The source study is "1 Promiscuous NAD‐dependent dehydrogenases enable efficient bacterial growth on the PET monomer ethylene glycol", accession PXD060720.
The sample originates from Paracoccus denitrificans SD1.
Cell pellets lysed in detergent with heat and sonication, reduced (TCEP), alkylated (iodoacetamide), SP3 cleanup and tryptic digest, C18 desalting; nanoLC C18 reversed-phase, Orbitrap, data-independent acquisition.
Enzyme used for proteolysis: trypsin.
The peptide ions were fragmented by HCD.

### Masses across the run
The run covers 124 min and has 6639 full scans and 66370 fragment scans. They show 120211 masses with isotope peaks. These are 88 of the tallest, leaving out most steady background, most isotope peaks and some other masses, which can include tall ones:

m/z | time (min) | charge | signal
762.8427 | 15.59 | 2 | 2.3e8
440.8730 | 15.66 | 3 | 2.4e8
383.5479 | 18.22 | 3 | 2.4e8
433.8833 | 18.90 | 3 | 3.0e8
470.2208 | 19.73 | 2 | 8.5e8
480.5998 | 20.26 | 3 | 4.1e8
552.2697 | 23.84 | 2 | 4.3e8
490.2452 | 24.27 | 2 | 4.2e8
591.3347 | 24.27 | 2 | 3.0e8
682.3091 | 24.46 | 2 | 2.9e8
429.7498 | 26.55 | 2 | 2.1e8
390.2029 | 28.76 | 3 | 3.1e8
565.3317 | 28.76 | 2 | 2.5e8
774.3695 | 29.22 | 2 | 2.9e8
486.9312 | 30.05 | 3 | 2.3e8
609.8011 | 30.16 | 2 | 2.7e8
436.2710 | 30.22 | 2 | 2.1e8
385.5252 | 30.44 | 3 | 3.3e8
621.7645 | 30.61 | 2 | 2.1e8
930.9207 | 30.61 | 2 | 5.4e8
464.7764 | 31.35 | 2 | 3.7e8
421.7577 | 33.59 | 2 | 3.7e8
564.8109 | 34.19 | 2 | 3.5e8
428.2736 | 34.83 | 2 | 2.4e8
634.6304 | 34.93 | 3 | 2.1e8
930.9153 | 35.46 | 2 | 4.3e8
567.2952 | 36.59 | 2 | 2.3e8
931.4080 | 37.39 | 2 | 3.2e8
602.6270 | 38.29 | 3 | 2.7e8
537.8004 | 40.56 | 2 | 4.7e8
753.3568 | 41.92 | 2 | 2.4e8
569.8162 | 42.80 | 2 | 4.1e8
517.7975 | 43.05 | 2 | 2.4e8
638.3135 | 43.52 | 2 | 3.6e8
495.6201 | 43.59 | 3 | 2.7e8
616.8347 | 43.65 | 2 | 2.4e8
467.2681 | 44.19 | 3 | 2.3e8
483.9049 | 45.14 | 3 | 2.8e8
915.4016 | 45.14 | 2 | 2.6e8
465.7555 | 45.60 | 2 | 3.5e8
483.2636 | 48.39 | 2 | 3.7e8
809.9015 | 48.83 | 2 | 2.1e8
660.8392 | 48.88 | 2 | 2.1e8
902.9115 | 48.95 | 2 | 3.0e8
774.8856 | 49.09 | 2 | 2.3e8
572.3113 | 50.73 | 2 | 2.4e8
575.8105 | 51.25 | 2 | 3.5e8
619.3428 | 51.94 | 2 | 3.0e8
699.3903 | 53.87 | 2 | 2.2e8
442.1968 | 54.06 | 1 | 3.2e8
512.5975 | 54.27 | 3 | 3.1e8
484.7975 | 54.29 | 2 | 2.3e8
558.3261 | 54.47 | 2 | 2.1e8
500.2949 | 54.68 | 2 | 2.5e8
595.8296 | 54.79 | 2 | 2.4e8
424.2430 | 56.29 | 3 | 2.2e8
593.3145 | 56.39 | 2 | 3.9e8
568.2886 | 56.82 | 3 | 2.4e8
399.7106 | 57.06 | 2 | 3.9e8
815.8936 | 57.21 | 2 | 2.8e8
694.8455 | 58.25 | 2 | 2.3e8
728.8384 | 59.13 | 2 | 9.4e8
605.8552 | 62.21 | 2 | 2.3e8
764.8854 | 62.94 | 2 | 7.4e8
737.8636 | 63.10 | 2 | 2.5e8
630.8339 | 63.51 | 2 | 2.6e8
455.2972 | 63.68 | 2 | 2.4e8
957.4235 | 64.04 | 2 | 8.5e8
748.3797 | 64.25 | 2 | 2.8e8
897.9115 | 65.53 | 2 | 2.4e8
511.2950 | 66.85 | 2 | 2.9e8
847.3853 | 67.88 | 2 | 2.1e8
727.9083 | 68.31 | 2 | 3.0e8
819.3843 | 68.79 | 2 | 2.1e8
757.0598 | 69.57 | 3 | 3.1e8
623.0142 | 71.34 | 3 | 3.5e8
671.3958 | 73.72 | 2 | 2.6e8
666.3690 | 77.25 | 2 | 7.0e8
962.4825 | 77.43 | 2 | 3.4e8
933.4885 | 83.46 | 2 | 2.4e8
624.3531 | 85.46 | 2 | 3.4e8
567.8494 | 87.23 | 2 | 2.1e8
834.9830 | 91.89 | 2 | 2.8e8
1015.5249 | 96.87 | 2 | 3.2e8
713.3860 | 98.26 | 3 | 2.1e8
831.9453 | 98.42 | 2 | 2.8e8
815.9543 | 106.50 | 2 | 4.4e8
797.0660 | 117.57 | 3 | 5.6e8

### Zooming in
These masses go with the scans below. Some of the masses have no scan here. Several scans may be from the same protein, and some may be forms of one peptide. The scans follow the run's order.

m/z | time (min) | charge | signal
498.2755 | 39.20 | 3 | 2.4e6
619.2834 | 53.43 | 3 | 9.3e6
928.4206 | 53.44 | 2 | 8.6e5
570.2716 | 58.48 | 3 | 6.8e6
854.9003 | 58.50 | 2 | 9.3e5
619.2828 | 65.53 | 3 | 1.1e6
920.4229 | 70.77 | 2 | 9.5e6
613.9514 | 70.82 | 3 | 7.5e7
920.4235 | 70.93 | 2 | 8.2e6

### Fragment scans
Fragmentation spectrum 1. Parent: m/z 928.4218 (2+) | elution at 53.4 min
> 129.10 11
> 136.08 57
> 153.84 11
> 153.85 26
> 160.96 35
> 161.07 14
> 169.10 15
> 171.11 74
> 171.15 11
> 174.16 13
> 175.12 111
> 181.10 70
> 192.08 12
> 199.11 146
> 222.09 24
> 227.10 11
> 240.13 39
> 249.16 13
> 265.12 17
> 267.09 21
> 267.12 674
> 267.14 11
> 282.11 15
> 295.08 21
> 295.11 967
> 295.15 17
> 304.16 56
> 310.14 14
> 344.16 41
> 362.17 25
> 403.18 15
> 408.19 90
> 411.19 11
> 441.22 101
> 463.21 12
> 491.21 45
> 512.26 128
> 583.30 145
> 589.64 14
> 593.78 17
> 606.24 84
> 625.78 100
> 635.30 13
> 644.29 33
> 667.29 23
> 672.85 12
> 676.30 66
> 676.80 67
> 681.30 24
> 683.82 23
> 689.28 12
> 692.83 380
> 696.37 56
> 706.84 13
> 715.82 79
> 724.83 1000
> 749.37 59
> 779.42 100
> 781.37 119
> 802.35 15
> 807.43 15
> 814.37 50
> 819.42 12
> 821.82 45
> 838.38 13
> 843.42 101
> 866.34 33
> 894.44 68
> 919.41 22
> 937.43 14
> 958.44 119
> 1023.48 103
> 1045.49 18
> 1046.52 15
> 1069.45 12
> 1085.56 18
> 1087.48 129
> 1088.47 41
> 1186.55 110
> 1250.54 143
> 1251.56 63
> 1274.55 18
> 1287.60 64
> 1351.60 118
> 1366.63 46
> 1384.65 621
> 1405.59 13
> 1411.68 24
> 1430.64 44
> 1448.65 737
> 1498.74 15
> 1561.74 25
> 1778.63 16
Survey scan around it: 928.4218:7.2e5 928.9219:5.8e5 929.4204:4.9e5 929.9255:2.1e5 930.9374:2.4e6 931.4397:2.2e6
Sequences that fit:
1. MYIPTYEDM(ox)LAAHER (0.99)
Peak annotations:
m/z 175.12: y1
m/z 304.16: y2
m/z 441.22: y3
m/z 512.26: y4
m/z 583.30: y5
m/z 696.37: y6
m/z 843.42: y7
m/z 958.44: y8
m/z 1087.48: y9
m/z 1250.54: y10
m/z 625.78: y10²⁺
m/z 1351.60: y11
m/z 676.30: y11²⁺
m/z 1448.65: y12
m/z 724.83: y12²⁺
m/z 1561.74: y13
m/z 781.37: y13²⁺
m/z 295.11: b2
m/z 408.19: b3
m/z 779.42: y7-CH4SO
m/z 894.44: y8-CH4SO
m/z 1023.48: y9-CH4SO
m/z 1186.55: y10-CH4SO
m/z 593.78: y10-CH4SO²⁺
m/z 1287.60: y11-CH4SO
m/z 667.29: y11-H2O²⁺
m/z 1384.65: y12-CH4SO
m/z 1430.64: y12-H2O
m/z 692.83: y12-CH4SO²⁺
m/z 715.82: y12-H2O²⁺
m/z 749.37: y13-CH4SO²⁺
m/z 267.12: a2
m/z 919.41: p-H2O²⁺
m/z 171.11: int(PT-CO)
m/z 181.10: int(PT-H2O)
m/z 199.11: int(PT)
m/z 265.12: int(TY)
m/z 344.16: int(PTY-H2O)
m/z 362.17: int(PTY)
m/z 491.21: int(PTYE)
m/z 606.24: int(PTYED)
m/z 136.08: imm. Y
m/z 676.80: y11²⁺ iso1

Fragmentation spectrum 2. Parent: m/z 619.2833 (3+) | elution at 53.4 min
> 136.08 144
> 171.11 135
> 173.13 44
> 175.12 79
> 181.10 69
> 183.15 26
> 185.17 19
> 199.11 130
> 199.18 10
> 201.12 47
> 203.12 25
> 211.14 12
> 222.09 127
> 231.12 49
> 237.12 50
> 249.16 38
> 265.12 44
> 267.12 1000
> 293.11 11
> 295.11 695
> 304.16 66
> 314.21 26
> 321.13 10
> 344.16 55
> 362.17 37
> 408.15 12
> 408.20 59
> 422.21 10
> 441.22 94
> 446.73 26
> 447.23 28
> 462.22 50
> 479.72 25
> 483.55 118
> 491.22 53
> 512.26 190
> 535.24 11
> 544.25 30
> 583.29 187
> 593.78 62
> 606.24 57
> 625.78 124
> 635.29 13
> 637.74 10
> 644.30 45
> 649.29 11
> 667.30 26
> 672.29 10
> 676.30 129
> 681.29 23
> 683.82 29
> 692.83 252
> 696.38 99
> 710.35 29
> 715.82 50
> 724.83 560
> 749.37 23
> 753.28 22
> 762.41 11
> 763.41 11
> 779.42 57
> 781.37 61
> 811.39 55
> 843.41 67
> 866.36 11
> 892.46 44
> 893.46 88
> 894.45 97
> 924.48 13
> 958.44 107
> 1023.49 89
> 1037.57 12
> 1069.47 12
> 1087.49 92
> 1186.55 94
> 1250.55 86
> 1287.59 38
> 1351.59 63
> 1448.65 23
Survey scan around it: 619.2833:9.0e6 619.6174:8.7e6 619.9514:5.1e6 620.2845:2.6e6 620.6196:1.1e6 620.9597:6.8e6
Same neutral mass as scan 1, at another charge and at about the same time. Shared peaks include scan 1's y9, y10, y10²⁺, y11, y11²⁺, y12, y12²⁺ and y13²⁺.
Sequences that fit:
1. MYIPTYEDM(ox)LAAHER (0.99)
Peak annotations:
m/z 175.12: y1
m/z 304.16: y2
m/z 441.22: y3
m/z 512.26: y4
m/z 583.29: y5
m/z 696.38: y6
m/z 843.41: y7
m/z 422.21: y7²⁺
m/z 958.44: y8
m/z 479.72: y8²⁺
m/z 1087.49: y9
m/z 544.25: y9²⁺
m/z 1250.55: y10
m/z 625.78: y10²⁺
m/z 1351.59: y11
m/z 676.30: y11²⁺
m/z 1448.65: y12
m/z 724.83: y12²⁺
m/z 483.55: y12³⁺
m/z 781.37: y13²⁺
m/z 295.11: b2
m/z 408.20: b3
m/z 779.42: y7-CH4SO
m/z 894.45: y8-CH4SO
m/z 1023.49: y9-CH4SO
m/z 1069.47: y9-H2O
m/z 535.24: y9-H2O²⁺
m/z 1186.55: y10-CH4SO
m/z 593.78: y10-CH4SO²⁺
m/z 1287.59: y11-CH4SO
m/z 644.30: y11-CH4SO²⁺
m/z 667.30: y11-H2O²⁺
m/z 692.83: y12-CH4SO²⁺
m/z 715.82: y12-H2O²⁺
m/z 749.37: y13-CH4SO²⁺
m/z 267.12: a2
m/z 171.11: int(PT-CO)
m/z 181.10: int(PT-H2O)
m/z 183.15: int(IP-CO)
m/z 199.11: int(PT)
m/z 211.14: int(IP)
m/z 237.12: int(TY-CO)
m/z 265.12: int(TY)
m/z 293.11: int(YE)
m/z 344.16: int(PTY-H2O)
m/z 362.17: int(PTY)
m/z 606.24: int(PTYED)
m/z 136.08: imm. Y
Likely co-fragmented peptide: SILITGGTGSFGK, 2+, precursor 619.34. Ions: b2 201.12, b3 314.21, y8 710.35, y9 811.39, y10 924.48, y11 1037.57

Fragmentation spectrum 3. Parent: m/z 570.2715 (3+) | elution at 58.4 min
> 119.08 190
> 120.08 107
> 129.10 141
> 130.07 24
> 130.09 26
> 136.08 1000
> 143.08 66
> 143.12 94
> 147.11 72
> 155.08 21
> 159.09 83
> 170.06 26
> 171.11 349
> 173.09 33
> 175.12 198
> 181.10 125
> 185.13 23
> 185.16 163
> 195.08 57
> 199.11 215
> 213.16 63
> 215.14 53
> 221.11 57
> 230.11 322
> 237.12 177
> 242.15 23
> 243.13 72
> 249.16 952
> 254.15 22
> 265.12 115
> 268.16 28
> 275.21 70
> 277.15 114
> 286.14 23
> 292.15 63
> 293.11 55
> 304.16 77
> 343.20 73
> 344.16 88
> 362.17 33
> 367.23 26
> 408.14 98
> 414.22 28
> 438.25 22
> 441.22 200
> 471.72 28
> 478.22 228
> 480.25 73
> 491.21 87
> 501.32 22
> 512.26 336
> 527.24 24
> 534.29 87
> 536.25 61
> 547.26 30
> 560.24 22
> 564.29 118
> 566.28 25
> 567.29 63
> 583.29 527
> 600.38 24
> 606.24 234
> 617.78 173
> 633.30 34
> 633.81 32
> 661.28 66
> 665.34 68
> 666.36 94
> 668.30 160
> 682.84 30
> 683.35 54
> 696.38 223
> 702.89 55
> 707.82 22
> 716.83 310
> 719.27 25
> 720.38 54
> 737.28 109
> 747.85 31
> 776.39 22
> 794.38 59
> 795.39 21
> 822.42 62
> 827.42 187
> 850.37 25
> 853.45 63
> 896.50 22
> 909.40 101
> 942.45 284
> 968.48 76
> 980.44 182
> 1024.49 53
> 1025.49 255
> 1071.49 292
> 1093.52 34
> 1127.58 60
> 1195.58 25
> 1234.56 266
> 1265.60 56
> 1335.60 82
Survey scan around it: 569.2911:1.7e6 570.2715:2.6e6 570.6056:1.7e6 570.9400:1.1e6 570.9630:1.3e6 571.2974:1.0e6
Against scan 2, this peptide measures about 147.04 Da lighter. Shared peaks include scan 2's y1, y2, y3, y4, y5 and y6.
Sequences that fit:
1. YIPTYEDMLAAHER (0.99)
Peak annotations:
m/z 175.12: y1
m/z 304.16: y2
m/z 441.22: y3
m/z 221.11: y3²⁺
m/z 512.26: y4
m/z 583.29: y5
m/z 292.15: y5²⁺
m/z 696.38: y6
m/z 827.42: y7
m/z 414.22: y7²⁺
m/z 942.45: y8
m/z 471.72: y8²⁺
m/z 1071.49: y9
m/z 536.25: y9²⁺
m/z 1234.56: y10
m/z 617.78: y10²⁺
m/z 1335.60: y11
m/z 668.30: y11²⁺
m/z 716.83: y12²⁺
m/z 478.22: y12³⁺
m/z 277.15: b2
m/z 527.24: y9-H2O²⁺
m/z 707.82: y12-H2O²⁺
m/z 249.16: a2
m/z 143.08: int(AA)
m/z 171.11: int(PT-CO)
m/z 181.10: int(PT-H2O)
m/z 185.13: int(LA)
m/z 199.11: int(PT)
m/z 237.12: int(TY-CO)
m/z 265.12: int(TY)
m/z 293.11: int(YE)
m/z 344.16: int(PTY-H2O)
m/z 362.17: int(PTY)
m/z 408.14: int(YED)
m/z 491.21: int(PTYE)
m/z 606.24: int(PTYED)
m/z 737.28: int(PTYEDM)
m/z 136.08: imm. Y
Likely co-fragmented peptide: TQLVATLADEMGSDKK, 3+, precursor 569.63. Ions: y1 147.11, b2 230.11, y2 275.21, b3 343.20, y5 534.29, y8 909.40, y9 980.44, y10 1093.52, y12 1265.60

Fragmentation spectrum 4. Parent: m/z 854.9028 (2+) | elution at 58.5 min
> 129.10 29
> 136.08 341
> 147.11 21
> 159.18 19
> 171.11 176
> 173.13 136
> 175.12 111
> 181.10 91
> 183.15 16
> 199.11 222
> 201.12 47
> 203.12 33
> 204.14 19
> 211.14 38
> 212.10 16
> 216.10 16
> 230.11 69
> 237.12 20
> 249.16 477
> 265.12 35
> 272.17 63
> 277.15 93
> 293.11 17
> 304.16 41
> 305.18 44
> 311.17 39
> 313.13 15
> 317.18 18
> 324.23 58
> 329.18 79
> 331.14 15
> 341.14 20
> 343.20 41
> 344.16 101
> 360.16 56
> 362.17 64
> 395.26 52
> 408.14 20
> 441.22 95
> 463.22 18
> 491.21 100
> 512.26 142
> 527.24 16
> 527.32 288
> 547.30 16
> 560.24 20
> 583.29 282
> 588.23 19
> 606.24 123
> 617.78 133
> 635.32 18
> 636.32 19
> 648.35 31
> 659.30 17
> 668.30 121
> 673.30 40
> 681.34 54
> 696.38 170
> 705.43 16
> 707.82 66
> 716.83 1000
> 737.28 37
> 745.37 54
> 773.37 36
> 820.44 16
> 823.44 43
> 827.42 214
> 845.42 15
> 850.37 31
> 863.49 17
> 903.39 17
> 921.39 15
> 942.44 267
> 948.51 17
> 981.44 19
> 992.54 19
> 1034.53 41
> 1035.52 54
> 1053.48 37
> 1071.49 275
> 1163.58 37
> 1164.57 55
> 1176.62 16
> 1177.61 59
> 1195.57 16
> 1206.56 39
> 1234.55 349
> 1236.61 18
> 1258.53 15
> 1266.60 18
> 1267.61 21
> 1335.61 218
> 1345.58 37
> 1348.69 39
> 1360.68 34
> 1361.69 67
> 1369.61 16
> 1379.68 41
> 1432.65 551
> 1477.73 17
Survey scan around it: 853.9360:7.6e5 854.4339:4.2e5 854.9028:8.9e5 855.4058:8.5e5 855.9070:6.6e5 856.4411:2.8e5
The same neutral mass as scan 3, at another charge and at about the same time. Shared peaks include that scan's y7, y8, y9, y10, y10²⁺, y11, y11²⁺ and y12²⁺.
Sequences that fit:
1. YIPTYEDMLAAHER (0.99)
Peak annotations:
m/z 175.12: y1
m/z 304.16: y2
m/z 441.22: y3
m/z 512.26: y4
m/z 583.29: y5
m/z 696.38: y6
m/z 827.42: y7
m/z 942.44: y8
m/z 1071.49: y9
m/z 1234.55: y10
m/z 617.78: y10²⁺
m/z 1335.61: y11
m/z 668.30: y11²⁺
m/z 1432.65: y12
m/z 716.83: y12²⁺
m/z 773.37: y13²⁺
m/z 277.15: b2
m/z 1053.48: y9-H2O
m/z 527.24: y9-H2O²⁺
m/z 659.30: y11-H2O²⁺
m/z 707.82: y12-H2O²⁺
m/z 249.16: a2
m/z 171.11: int(PT-CO)
m/z 181.10: int(PT-H2O)
m/z 183.15: int(IP-CO)
m/z 199.11: int(PT)
m/z 211.14: int(IP)
m/z 237.12: int(TY-CO)
m/z 265.12: int(TY)
m/z 293.11: int(YE)
m/z 344.16: int(PTY-H2O)
m/z 360.16: int(DML)
m/z 362.17: int(PTY)
m/z 408.14: int(YED)
m/z 491.21: int(PTYE)
m/z 606.24: int(PTYED)
m/z 737.28: int(PTYEDM)
m/z 136.08: imm. Y

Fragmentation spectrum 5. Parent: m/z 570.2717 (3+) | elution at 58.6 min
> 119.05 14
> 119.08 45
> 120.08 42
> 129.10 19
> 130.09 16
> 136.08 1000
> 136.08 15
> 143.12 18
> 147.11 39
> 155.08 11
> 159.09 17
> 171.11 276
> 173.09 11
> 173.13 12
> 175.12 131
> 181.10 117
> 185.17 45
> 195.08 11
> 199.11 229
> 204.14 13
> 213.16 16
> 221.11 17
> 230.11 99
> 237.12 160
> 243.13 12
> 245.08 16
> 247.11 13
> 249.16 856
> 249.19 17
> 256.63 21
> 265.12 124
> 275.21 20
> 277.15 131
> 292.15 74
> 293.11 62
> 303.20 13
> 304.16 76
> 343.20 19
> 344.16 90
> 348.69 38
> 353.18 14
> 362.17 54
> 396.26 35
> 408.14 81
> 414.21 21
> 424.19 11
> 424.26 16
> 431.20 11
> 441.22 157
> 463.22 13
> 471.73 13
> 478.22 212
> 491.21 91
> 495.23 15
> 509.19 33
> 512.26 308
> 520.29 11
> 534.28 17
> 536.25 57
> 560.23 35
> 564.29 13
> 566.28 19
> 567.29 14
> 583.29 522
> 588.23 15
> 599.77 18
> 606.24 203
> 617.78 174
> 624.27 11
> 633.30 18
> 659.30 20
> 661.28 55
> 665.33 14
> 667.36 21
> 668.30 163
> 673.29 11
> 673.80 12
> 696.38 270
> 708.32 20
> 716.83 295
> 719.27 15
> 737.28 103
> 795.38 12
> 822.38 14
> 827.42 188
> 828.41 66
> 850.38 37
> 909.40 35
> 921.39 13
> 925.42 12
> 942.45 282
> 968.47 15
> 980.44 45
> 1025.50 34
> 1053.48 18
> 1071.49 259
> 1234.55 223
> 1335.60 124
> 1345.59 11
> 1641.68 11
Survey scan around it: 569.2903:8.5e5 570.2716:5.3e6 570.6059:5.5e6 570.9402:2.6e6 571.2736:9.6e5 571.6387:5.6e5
The same precursor as scan 3 and at about the same time. Shared peaks include scan 3's y9, y9²⁺, y10, y10²⁺, y11, y11²⁺, y12²⁺ and y12³⁺.
Sequences that fit:
1. YIPTYEDMLAAHER (0.99)
Peak annotations:
m/z 175.12: y1
m/z 304.16: y2
m/z 441.22: y3
m/z 221.11: y3²⁺
m/z 512.26: y4
m/z 256.63: y4²⁺
m/z 583.29: y5
m/z 292.15: y5²⁺
m/z 696.38: y6
m/z 348.69: y6²⁺
m/z 827.42: y7
m/z 414.21: y7²⁺
m/z 942.45: y8
m/z 471.73: y8²⁺
m/z 1071.49: y9
m/z 536.25: y9²⁺
m/z 1234.55: y10
m/z 617.78: y10²⁺
m/z 1335.60: y11
m/z 668.30: y11²⁺
m/z 716.83: y12²⁺
m/z 478.22: y12³⁺
m/z 277.15: b2
m/z 424.19: y3-NH3
m/z 495.23: y4-NH3
m/z 925.42: y8-NH3
m/z 1053.48: y9-H2O
m/z 659.30: y11-H2O²⁺
m/z 708.32: y12-NH3²⁺
m/z 249.16: a2
m/z 171.11: int(PT-CO)
m/z 181.10: int(PT-H2O)
m/z 199.11: int(PT)
m/z 237.12: int(TY-CO)
m/z 245.08: int(ED)
m/z 247.11: int(TY-H2O)
m/z 265.12: int(TY)
m/z 293.11: int(YE)
m/z 344.16: int(PTY-H2O)
m/z 362.17: int(PTY)
m/z 408.14: int(YED)
m/z 491.21: int(PTYE)
m/z 509.19: int(TYED)
m/z 606.24: int(PTYED)
m/z 737.28: int(PTYEDM)
m/z 136.08: imm. Y
Likely co-fragmented peptide: TQLVATLADEMGSDKK, 3+, precursor 569.63. Ions: y1 147.11, b2 230.11, y2 275.21, b3 343.20, y6 665.33, y8 909.40, y9 980.44

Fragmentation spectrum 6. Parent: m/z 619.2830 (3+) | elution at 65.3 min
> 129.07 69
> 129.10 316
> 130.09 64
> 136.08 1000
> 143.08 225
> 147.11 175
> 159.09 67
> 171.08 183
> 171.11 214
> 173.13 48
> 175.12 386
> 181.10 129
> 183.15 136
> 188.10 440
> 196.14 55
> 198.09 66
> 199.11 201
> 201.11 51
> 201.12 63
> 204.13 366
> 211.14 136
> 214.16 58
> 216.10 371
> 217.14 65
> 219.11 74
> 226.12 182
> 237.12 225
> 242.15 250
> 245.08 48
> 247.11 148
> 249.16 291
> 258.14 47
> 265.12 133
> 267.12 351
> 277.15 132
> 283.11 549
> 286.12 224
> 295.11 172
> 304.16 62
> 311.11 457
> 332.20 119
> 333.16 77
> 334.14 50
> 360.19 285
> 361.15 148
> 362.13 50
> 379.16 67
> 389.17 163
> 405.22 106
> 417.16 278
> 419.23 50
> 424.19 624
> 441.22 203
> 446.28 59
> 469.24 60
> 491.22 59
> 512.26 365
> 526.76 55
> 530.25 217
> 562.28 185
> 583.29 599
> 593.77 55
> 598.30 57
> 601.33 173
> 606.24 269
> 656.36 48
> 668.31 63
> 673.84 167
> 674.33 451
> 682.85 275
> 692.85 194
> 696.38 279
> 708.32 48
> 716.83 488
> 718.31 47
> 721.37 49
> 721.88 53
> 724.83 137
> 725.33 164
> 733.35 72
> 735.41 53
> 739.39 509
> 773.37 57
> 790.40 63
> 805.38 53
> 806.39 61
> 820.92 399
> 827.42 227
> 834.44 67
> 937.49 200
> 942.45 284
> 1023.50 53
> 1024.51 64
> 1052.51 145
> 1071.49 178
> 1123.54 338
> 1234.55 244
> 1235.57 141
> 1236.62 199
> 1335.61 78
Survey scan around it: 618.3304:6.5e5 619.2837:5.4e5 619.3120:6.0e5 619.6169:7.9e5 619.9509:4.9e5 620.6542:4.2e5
Same precursor as scan 2, but 12 min later. A modification may sit on another residue here, which would move the fragments between the two sites. Recurring here: scan 2's y1, y2, y3, y4, y5 and y6.
Sequences that fit:
1. M(ox)YIPTYEDMLAAHER (0.99)
Peak annotations:
m/z 175.12: y1
m/z 304.16: y2
m/z 441.22: y3
m/z 512.26: y4
m/z 583.29: y5
m/z 696.38: y6
m/z 827.42: y7
m/z 942.45: y8
m/z 1071.49: y9
m/z 1234.55: y10
m/z 1335.61: y11
m/z 668.31: y11²⁺
m/z 716.83: y12²⁺
m/z 773.37: y13²⁺
m/z 311.11: b2
m/z 424.19: b3
m/z 708.32: y12-NH3²⁺
m/z 247.11: b2-CH4SO
m/z 360.19: b3-CH4SO
m/z 283.11: a2
m/z 491.22: int(PTYE)
m/z 606.24: int(PTYED)
m/z 136.08: imm. Y

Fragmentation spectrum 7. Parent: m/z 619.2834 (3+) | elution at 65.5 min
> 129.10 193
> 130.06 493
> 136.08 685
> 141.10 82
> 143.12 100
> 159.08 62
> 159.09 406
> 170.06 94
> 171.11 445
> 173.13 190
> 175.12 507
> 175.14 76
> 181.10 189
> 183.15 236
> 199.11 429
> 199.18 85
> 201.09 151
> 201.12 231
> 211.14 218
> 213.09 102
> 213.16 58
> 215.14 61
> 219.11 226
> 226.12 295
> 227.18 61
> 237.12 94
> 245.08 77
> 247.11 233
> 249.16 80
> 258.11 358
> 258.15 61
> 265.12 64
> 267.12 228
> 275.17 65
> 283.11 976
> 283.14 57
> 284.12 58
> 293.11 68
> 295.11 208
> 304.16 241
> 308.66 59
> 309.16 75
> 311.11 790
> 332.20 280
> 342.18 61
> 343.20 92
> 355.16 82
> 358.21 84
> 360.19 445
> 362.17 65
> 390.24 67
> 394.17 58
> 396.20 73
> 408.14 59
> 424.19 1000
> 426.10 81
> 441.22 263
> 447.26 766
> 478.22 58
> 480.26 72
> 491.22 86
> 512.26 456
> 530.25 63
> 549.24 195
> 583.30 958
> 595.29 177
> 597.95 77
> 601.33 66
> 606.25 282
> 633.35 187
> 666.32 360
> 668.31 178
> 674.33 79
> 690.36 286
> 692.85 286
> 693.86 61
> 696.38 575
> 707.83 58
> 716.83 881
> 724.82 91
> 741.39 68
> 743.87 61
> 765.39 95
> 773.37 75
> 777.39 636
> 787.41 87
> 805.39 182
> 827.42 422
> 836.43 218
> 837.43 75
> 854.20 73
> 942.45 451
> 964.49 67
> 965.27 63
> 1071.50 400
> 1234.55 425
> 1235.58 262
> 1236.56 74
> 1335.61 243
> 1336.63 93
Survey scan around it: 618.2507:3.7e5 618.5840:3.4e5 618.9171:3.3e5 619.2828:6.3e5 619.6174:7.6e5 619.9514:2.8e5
The same precursor as scan 2, but 12 min later. A modification may sit on another residue here, which would move the fragments between the two sites. Recurring here: that scan's y1, y2, y3, y4, y5 and y6.
Sequences that fit:
1. M(ox)YIPTYEDMLAAHER (0.99)
Peak annotations:
m/z 175.12: y1
m/z 304.16: y2
m/z 441.22: y3
m/z 512.26: y4
m/z 583.30: y5
m/z 696.38: y6
m/z 827.42: y7
m/z 942.45: y8
m/z 1071.50: y9
m/z 1234.55: y10
m/z 1335.61: y11
m/z 668.31: y11²⁺
m/z 716.83: y12²⁺
m/z 478.22: y12³⁺
m/z 773.37: y13²⁺
m/z 311.11: b2
m/z 424.19: b3
m/z 707.83: y12-H2O²⁺
m/z 247.11: b2-CH4SO
m/z 360.19: b3-CH4SO
m/z 283.11: a2
m/z 396.20: a3
m/z 597.95: p-CH4SO³⁺
m/z 171.11: int(PT-CO)
m/z 181.10: int(PT-H2O)
m/z 183.15: int(IP-CO)
m/z 199.11: int(PT)
m/z 211.14: int(IP)
m/z 237.12: int(TY-CO)
m/z 245.08: int(ED)
m/z 265.12: int(TY)
m/z 293.11: int(YE)
m/z 362.17: int(PTY)
m/z 408.14: int(YED)
m/z 606.25: int(PTYED)
m/z 136.08: imm. Y

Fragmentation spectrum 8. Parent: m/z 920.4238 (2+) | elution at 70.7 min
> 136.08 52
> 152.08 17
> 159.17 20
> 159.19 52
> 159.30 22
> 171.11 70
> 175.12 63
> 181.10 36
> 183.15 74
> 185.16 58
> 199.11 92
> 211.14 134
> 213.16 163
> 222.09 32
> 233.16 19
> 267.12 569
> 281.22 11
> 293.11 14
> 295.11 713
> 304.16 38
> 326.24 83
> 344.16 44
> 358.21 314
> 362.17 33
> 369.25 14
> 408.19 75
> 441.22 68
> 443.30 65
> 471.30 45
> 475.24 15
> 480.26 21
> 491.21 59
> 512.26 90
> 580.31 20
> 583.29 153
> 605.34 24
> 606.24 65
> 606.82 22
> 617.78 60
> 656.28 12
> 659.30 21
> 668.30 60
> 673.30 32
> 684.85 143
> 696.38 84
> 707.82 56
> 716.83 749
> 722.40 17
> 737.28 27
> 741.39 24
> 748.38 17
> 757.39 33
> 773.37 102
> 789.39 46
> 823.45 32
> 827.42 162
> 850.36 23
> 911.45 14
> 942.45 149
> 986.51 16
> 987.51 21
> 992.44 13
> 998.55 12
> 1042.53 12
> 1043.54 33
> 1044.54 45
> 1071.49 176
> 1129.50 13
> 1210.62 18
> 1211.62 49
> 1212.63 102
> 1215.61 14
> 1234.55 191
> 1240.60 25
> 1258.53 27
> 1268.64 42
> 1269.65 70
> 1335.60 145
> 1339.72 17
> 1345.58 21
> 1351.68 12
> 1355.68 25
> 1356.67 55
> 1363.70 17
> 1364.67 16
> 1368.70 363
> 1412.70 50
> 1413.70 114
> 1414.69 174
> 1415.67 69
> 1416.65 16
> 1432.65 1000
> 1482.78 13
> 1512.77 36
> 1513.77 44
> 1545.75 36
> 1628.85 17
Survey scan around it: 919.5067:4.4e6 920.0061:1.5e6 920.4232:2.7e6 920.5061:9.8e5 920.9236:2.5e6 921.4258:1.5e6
Against scan 6, this peptide measures about 15.99 Da lighter. The peaks in common include scan 6's y7, y8, y9, y10, y11, y11²⁺, y12²⁺ and y13²⁺. Moved by the same mass: that scan's b2 to 295.11, b3 to 408.19.
Sequences that fit:
1. MYIPTYEDMLAAHER (0.99)
Peak annotations:
m/z 175.12: y1
m/z 304.16: y2
m/z 441.22: y3
m/z 512.26: y4
m/z 583.29: y5
m/z 696.38: y6
m/z 827.42: y7
m/z 942.45: y8
m/z 1071.49: y9
m/z 1234.55: y10
m/z 617.78: y10²⁺
m/z 1335.60: y11
m/z 668.30: y11²⁺
m/z 1432.65: y12
m/z 716.83: y12²⁺
m/z 1545.75: y13
m/z 773.37: y13²⁺
m/z 295.11: b2
m/z 408.19: b3
m/z 659.30: y11-H2O²⁺
m/z 707.82: y12-H2O²⁺
m/z 267.12: a2
m/z 171.11: int(PT-CO)
m/z 181.10: int(PT-H2O)
m/z 183.15: int(IP-CO)
m/z 199.11: int(PT)
m/z 211.14: int(IP)
m/z 293.11: int(YE)
m/z 344.16: int(PTY-H2O)
m/z 362.17: int(PTY)
m/z 491.21: int(PTYE)
m/z 606.24: int(PTYED)
m/z 737.28: int(PTYEDM)
m/z 136.08: imm. Y

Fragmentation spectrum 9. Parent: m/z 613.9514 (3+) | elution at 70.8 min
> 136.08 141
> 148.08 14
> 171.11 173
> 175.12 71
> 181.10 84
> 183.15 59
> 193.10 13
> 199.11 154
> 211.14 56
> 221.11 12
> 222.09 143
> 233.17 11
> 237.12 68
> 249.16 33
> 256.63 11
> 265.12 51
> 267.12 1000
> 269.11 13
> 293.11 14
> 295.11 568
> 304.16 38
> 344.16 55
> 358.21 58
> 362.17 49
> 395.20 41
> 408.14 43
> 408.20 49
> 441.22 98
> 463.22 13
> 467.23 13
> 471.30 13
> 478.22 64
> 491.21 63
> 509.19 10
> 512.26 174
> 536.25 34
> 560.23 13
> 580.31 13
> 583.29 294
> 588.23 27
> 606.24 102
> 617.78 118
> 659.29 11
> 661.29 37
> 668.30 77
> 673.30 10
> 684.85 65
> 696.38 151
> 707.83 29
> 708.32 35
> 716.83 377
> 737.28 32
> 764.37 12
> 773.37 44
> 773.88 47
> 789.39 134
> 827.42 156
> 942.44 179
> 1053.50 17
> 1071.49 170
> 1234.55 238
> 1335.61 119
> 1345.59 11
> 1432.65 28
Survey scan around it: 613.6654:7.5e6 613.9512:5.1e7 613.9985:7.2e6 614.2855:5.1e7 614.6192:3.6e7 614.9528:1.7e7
The same neutral mass as scan 8, in a different charge state and at about the same time. The peaks in common include scan 8's y9, y10, y10²⁺, y11, y11²⁺, y12, y12²⁺ and y13²⁺.
Sequences that fit:
1. MYIPTYEDMLAAHER (0.99)
Peak annotations:
m/z 175.12: y1
m/z 304.16: y2
m/z 441.22: y3
m/z 221.11: y3²⁺
m/z 512.26: y4
m/z 256.63: y4²⁺
m/z 583.29: y5
m/z 696.38: y6
m/z 827.42: y7
m/z 942.44: y8
m/z 1071.49: y9
m/z 536.25: y9²⁺
m/z 1234.55: y10
m/z 617.78: y10²⁺
m/z 1335.61: y11
m/z 668.30: y11²⁺
m/z 1432.65: y12
m/z 716.83: y12²⁺
m/z 478.22: y12³⁺
m/z 773.37: y13²⁺
m/z 295.11: b2
m/z 408.20: b3
m/z 659.29: y11-H2O²⁺
m/z 707.83: y12-H2O²⁺
m/z 708.32: y12-NH3²⁺
m/z 764.37: y13-H2O²⁺
m/z 267.12: a2
m/z 171.11: int(PT-CO)
m/z 181.10: int(PT-H2O)
m/z 183.15: int(IP-CO)
m/z 199.11: int(PT)
m/z 211.14: int(IP)
m/z 237.12: int(TY-CO)
m/z 265.12: int(TY)
m/z 293.11: int(YE)
m/z 344.16: int(PTY-H2O)
m/z 362.17: int(PTY)
m/z 408.14: int(YED)
m/z 491.21: int(PTYE)
m/z 509.19: int(TYED)
m/z 606.24: int(PTYED)
m/z 737.28: int(PTYEDM)
m/z 136.08: imm. Y
m/z 773.88: y13²⁺ iso1

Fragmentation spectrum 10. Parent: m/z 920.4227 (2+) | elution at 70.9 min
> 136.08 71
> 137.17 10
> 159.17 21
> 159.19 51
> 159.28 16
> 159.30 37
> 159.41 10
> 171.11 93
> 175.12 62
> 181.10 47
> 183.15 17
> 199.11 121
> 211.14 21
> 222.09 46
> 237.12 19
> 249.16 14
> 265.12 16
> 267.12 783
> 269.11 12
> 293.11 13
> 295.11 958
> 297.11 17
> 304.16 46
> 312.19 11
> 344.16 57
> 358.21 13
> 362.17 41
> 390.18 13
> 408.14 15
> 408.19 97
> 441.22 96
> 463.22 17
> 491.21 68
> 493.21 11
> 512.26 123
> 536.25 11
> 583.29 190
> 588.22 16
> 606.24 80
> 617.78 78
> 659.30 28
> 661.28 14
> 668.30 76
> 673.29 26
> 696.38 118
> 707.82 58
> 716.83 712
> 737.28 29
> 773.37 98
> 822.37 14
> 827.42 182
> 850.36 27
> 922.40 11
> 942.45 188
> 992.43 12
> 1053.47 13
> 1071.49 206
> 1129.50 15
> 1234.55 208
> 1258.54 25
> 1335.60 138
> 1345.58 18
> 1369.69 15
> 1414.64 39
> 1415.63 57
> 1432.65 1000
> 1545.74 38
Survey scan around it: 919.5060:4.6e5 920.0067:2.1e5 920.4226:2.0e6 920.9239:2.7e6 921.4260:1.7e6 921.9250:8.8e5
Same neutral mass as scan 9, at another charge and at about the same time. Shared peaks include that scan's y9²⁺, y10, y10²⁺, y11, y11²⁺, y12, y12²⁺ and y13²⁺.
Sequences that fit:
1. MYIPTYEDMLAAHER (0.99)
Peak annotations:
m/z 175.12: y1
m/z 304.16: y2
m/z 441.22: y3
m/z 512.26: y4
m/z 583.29: y5
m/z 696.38: y6
m/z 827.42: y7
m/z 942.45: y8
m/z 1071.49: y9
m/z 536.25: y9²⁺
m/z 1234.55: y10
m/z 617.78: y10²⁺
m/z 1335.60: y11
m/z 668.30: y11²⁺
m/z 1432.65: y12
m/z 716.83: y12²⁺
m/z 1545.74: y13
m/z 773.37: y13²⁺
m/z 295.11: b2
m/z 408.19: b3
m/z 1053.47: y9-H2O
m/z 659.30: y11-H2O²⁺
m/z 1414.64: y12-H2O
m/z 1415.63: y12-NH3
m/z 707.82: y12-H2O²⁺
m/z 390.18: b3-H2O
m/z 267.12: a2
m/z 171.11: int(PT-CO)
m/z 181.10: int(PT-H2O)
m/z 183.15: int(IP-CO)
m/z 199.11: int(PT)
m/z 211.14: int(IP)
m/z 237.12: int(TY-CO)
m/z 265.12: int(TY)
m/z 293.11: int(YE)
m/z 312.19: int(IPT)
m/z 344.16: int(PTY-H2O)
m/z 362.17: int(PTY)
m/z 408.14: int(YED)
m/z 491.21: int(PTYE)
m/z 606.24: int(PTYED)
m/z 737.28: int(PTYEDM)
m/z 136.08: imm. Y

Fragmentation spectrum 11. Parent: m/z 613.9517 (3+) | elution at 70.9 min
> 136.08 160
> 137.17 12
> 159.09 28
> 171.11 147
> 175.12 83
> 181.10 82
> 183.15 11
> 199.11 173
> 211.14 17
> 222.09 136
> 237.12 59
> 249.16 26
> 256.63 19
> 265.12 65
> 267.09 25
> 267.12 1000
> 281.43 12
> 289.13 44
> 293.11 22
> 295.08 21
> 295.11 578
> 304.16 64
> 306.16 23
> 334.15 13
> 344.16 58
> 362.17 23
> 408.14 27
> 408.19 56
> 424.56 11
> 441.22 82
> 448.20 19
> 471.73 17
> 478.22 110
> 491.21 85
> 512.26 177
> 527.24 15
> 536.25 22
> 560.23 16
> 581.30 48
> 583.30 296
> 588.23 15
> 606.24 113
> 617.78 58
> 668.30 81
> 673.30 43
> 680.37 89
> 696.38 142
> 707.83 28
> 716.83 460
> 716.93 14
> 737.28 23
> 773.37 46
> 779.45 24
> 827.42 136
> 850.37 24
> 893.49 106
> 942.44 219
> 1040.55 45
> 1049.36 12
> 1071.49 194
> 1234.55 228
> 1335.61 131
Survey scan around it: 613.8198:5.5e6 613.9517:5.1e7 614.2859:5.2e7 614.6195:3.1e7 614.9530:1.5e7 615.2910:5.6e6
Same neutral mass as scan 8, at another charge and at about the same time. The peaks in common include scan 8's y8, y9, y10, y10²⁺, y11, y11²⁺, y12²⁺ and y13²⁺.
Sequences that fit:
1. MYIPTYEDMLAAHER (0.99)
Peak annotations:
m/z 175.12: y1
m/z 304.16: y2
m/z 441.22: y3
m/z 512.26: y4
m/z 256.63: y4²⁺
m/z 583.30: y5
m/z 696.38: y6
m/z 827.42: y7
m/z 942.44: y8
m/z 471.73: y8²⁺
m/z 1071.49: y9
m/z 536.25: y9²⁺
m/z 1234.55: y10
m/z 617.78: y10²⁺
m/z 1335.61: y11
m/z 668.30: y11²⁺
m/z 716.83: y12²⁺
m/z 478.22: y12³⁺
m/z 773.37: y13²⁺
m/z 295.11: b2
m/z 408.19: b3
m/z 527.24: y9-H2O²⁺
m/z 707.83: y12-H2O²⁺
m/z 267.12: a2
m/z 171.11: int(PT-CO)
m/z 181.10: int(PT-H2O)
m/z 183.15: int(IP-CO)
m/z 199.11: int(PT)
m/z 211.14: int(IP)
m/z 237.12: int(TY-CO)
m/z 265.12: int(TY)
m/z 293.11: int(YE)
m/z 344.16: int(PTY-H2O)
m/z 362.17: int(PTY)
m/z 491.21: int(PTYE)
m/z 606.24: int(PTYED)
m/z 737.28: int(PTYEDM)
m/z 136.08: imm. Y
Likely co-fragmented peptide: WFNVVSYGVR, 2+, precursor 613.82. Ions: b2 334.15, b3 448.20, y5 581.30, y6 680.37, y7 779.45, y8 893.49, y9 1040.55

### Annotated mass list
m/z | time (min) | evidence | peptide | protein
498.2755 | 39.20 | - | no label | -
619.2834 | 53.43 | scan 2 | MYIPTYEDM(ox)LAAHER | bhcB
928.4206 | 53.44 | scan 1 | MYIPTYEDM(ox)LAAHER | bhcB
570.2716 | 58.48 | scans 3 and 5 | YIPTYEDMLAAHER | bhcB
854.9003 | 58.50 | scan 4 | YIPTYEDMLAAHER | bhcB
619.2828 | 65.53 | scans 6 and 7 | M(ox)YIPTYEDMLAAHER | bhcB
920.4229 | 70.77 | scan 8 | MYIPTYEDMLAAHER | bhcB
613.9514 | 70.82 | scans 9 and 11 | MYIPTYEDMLAAHER | bhcB
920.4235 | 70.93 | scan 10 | MYIPTYEDMLAAHER | bhcB

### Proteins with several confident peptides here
- Scans 1, 2, 3, 4, 5, 6, 7, 8, 9, 10 and 11: 2 peptides of beta-hydroxyaspartate dehydratase (bhcB, A1B8Z2). These scans cover residues 1-15 of its 315 residues.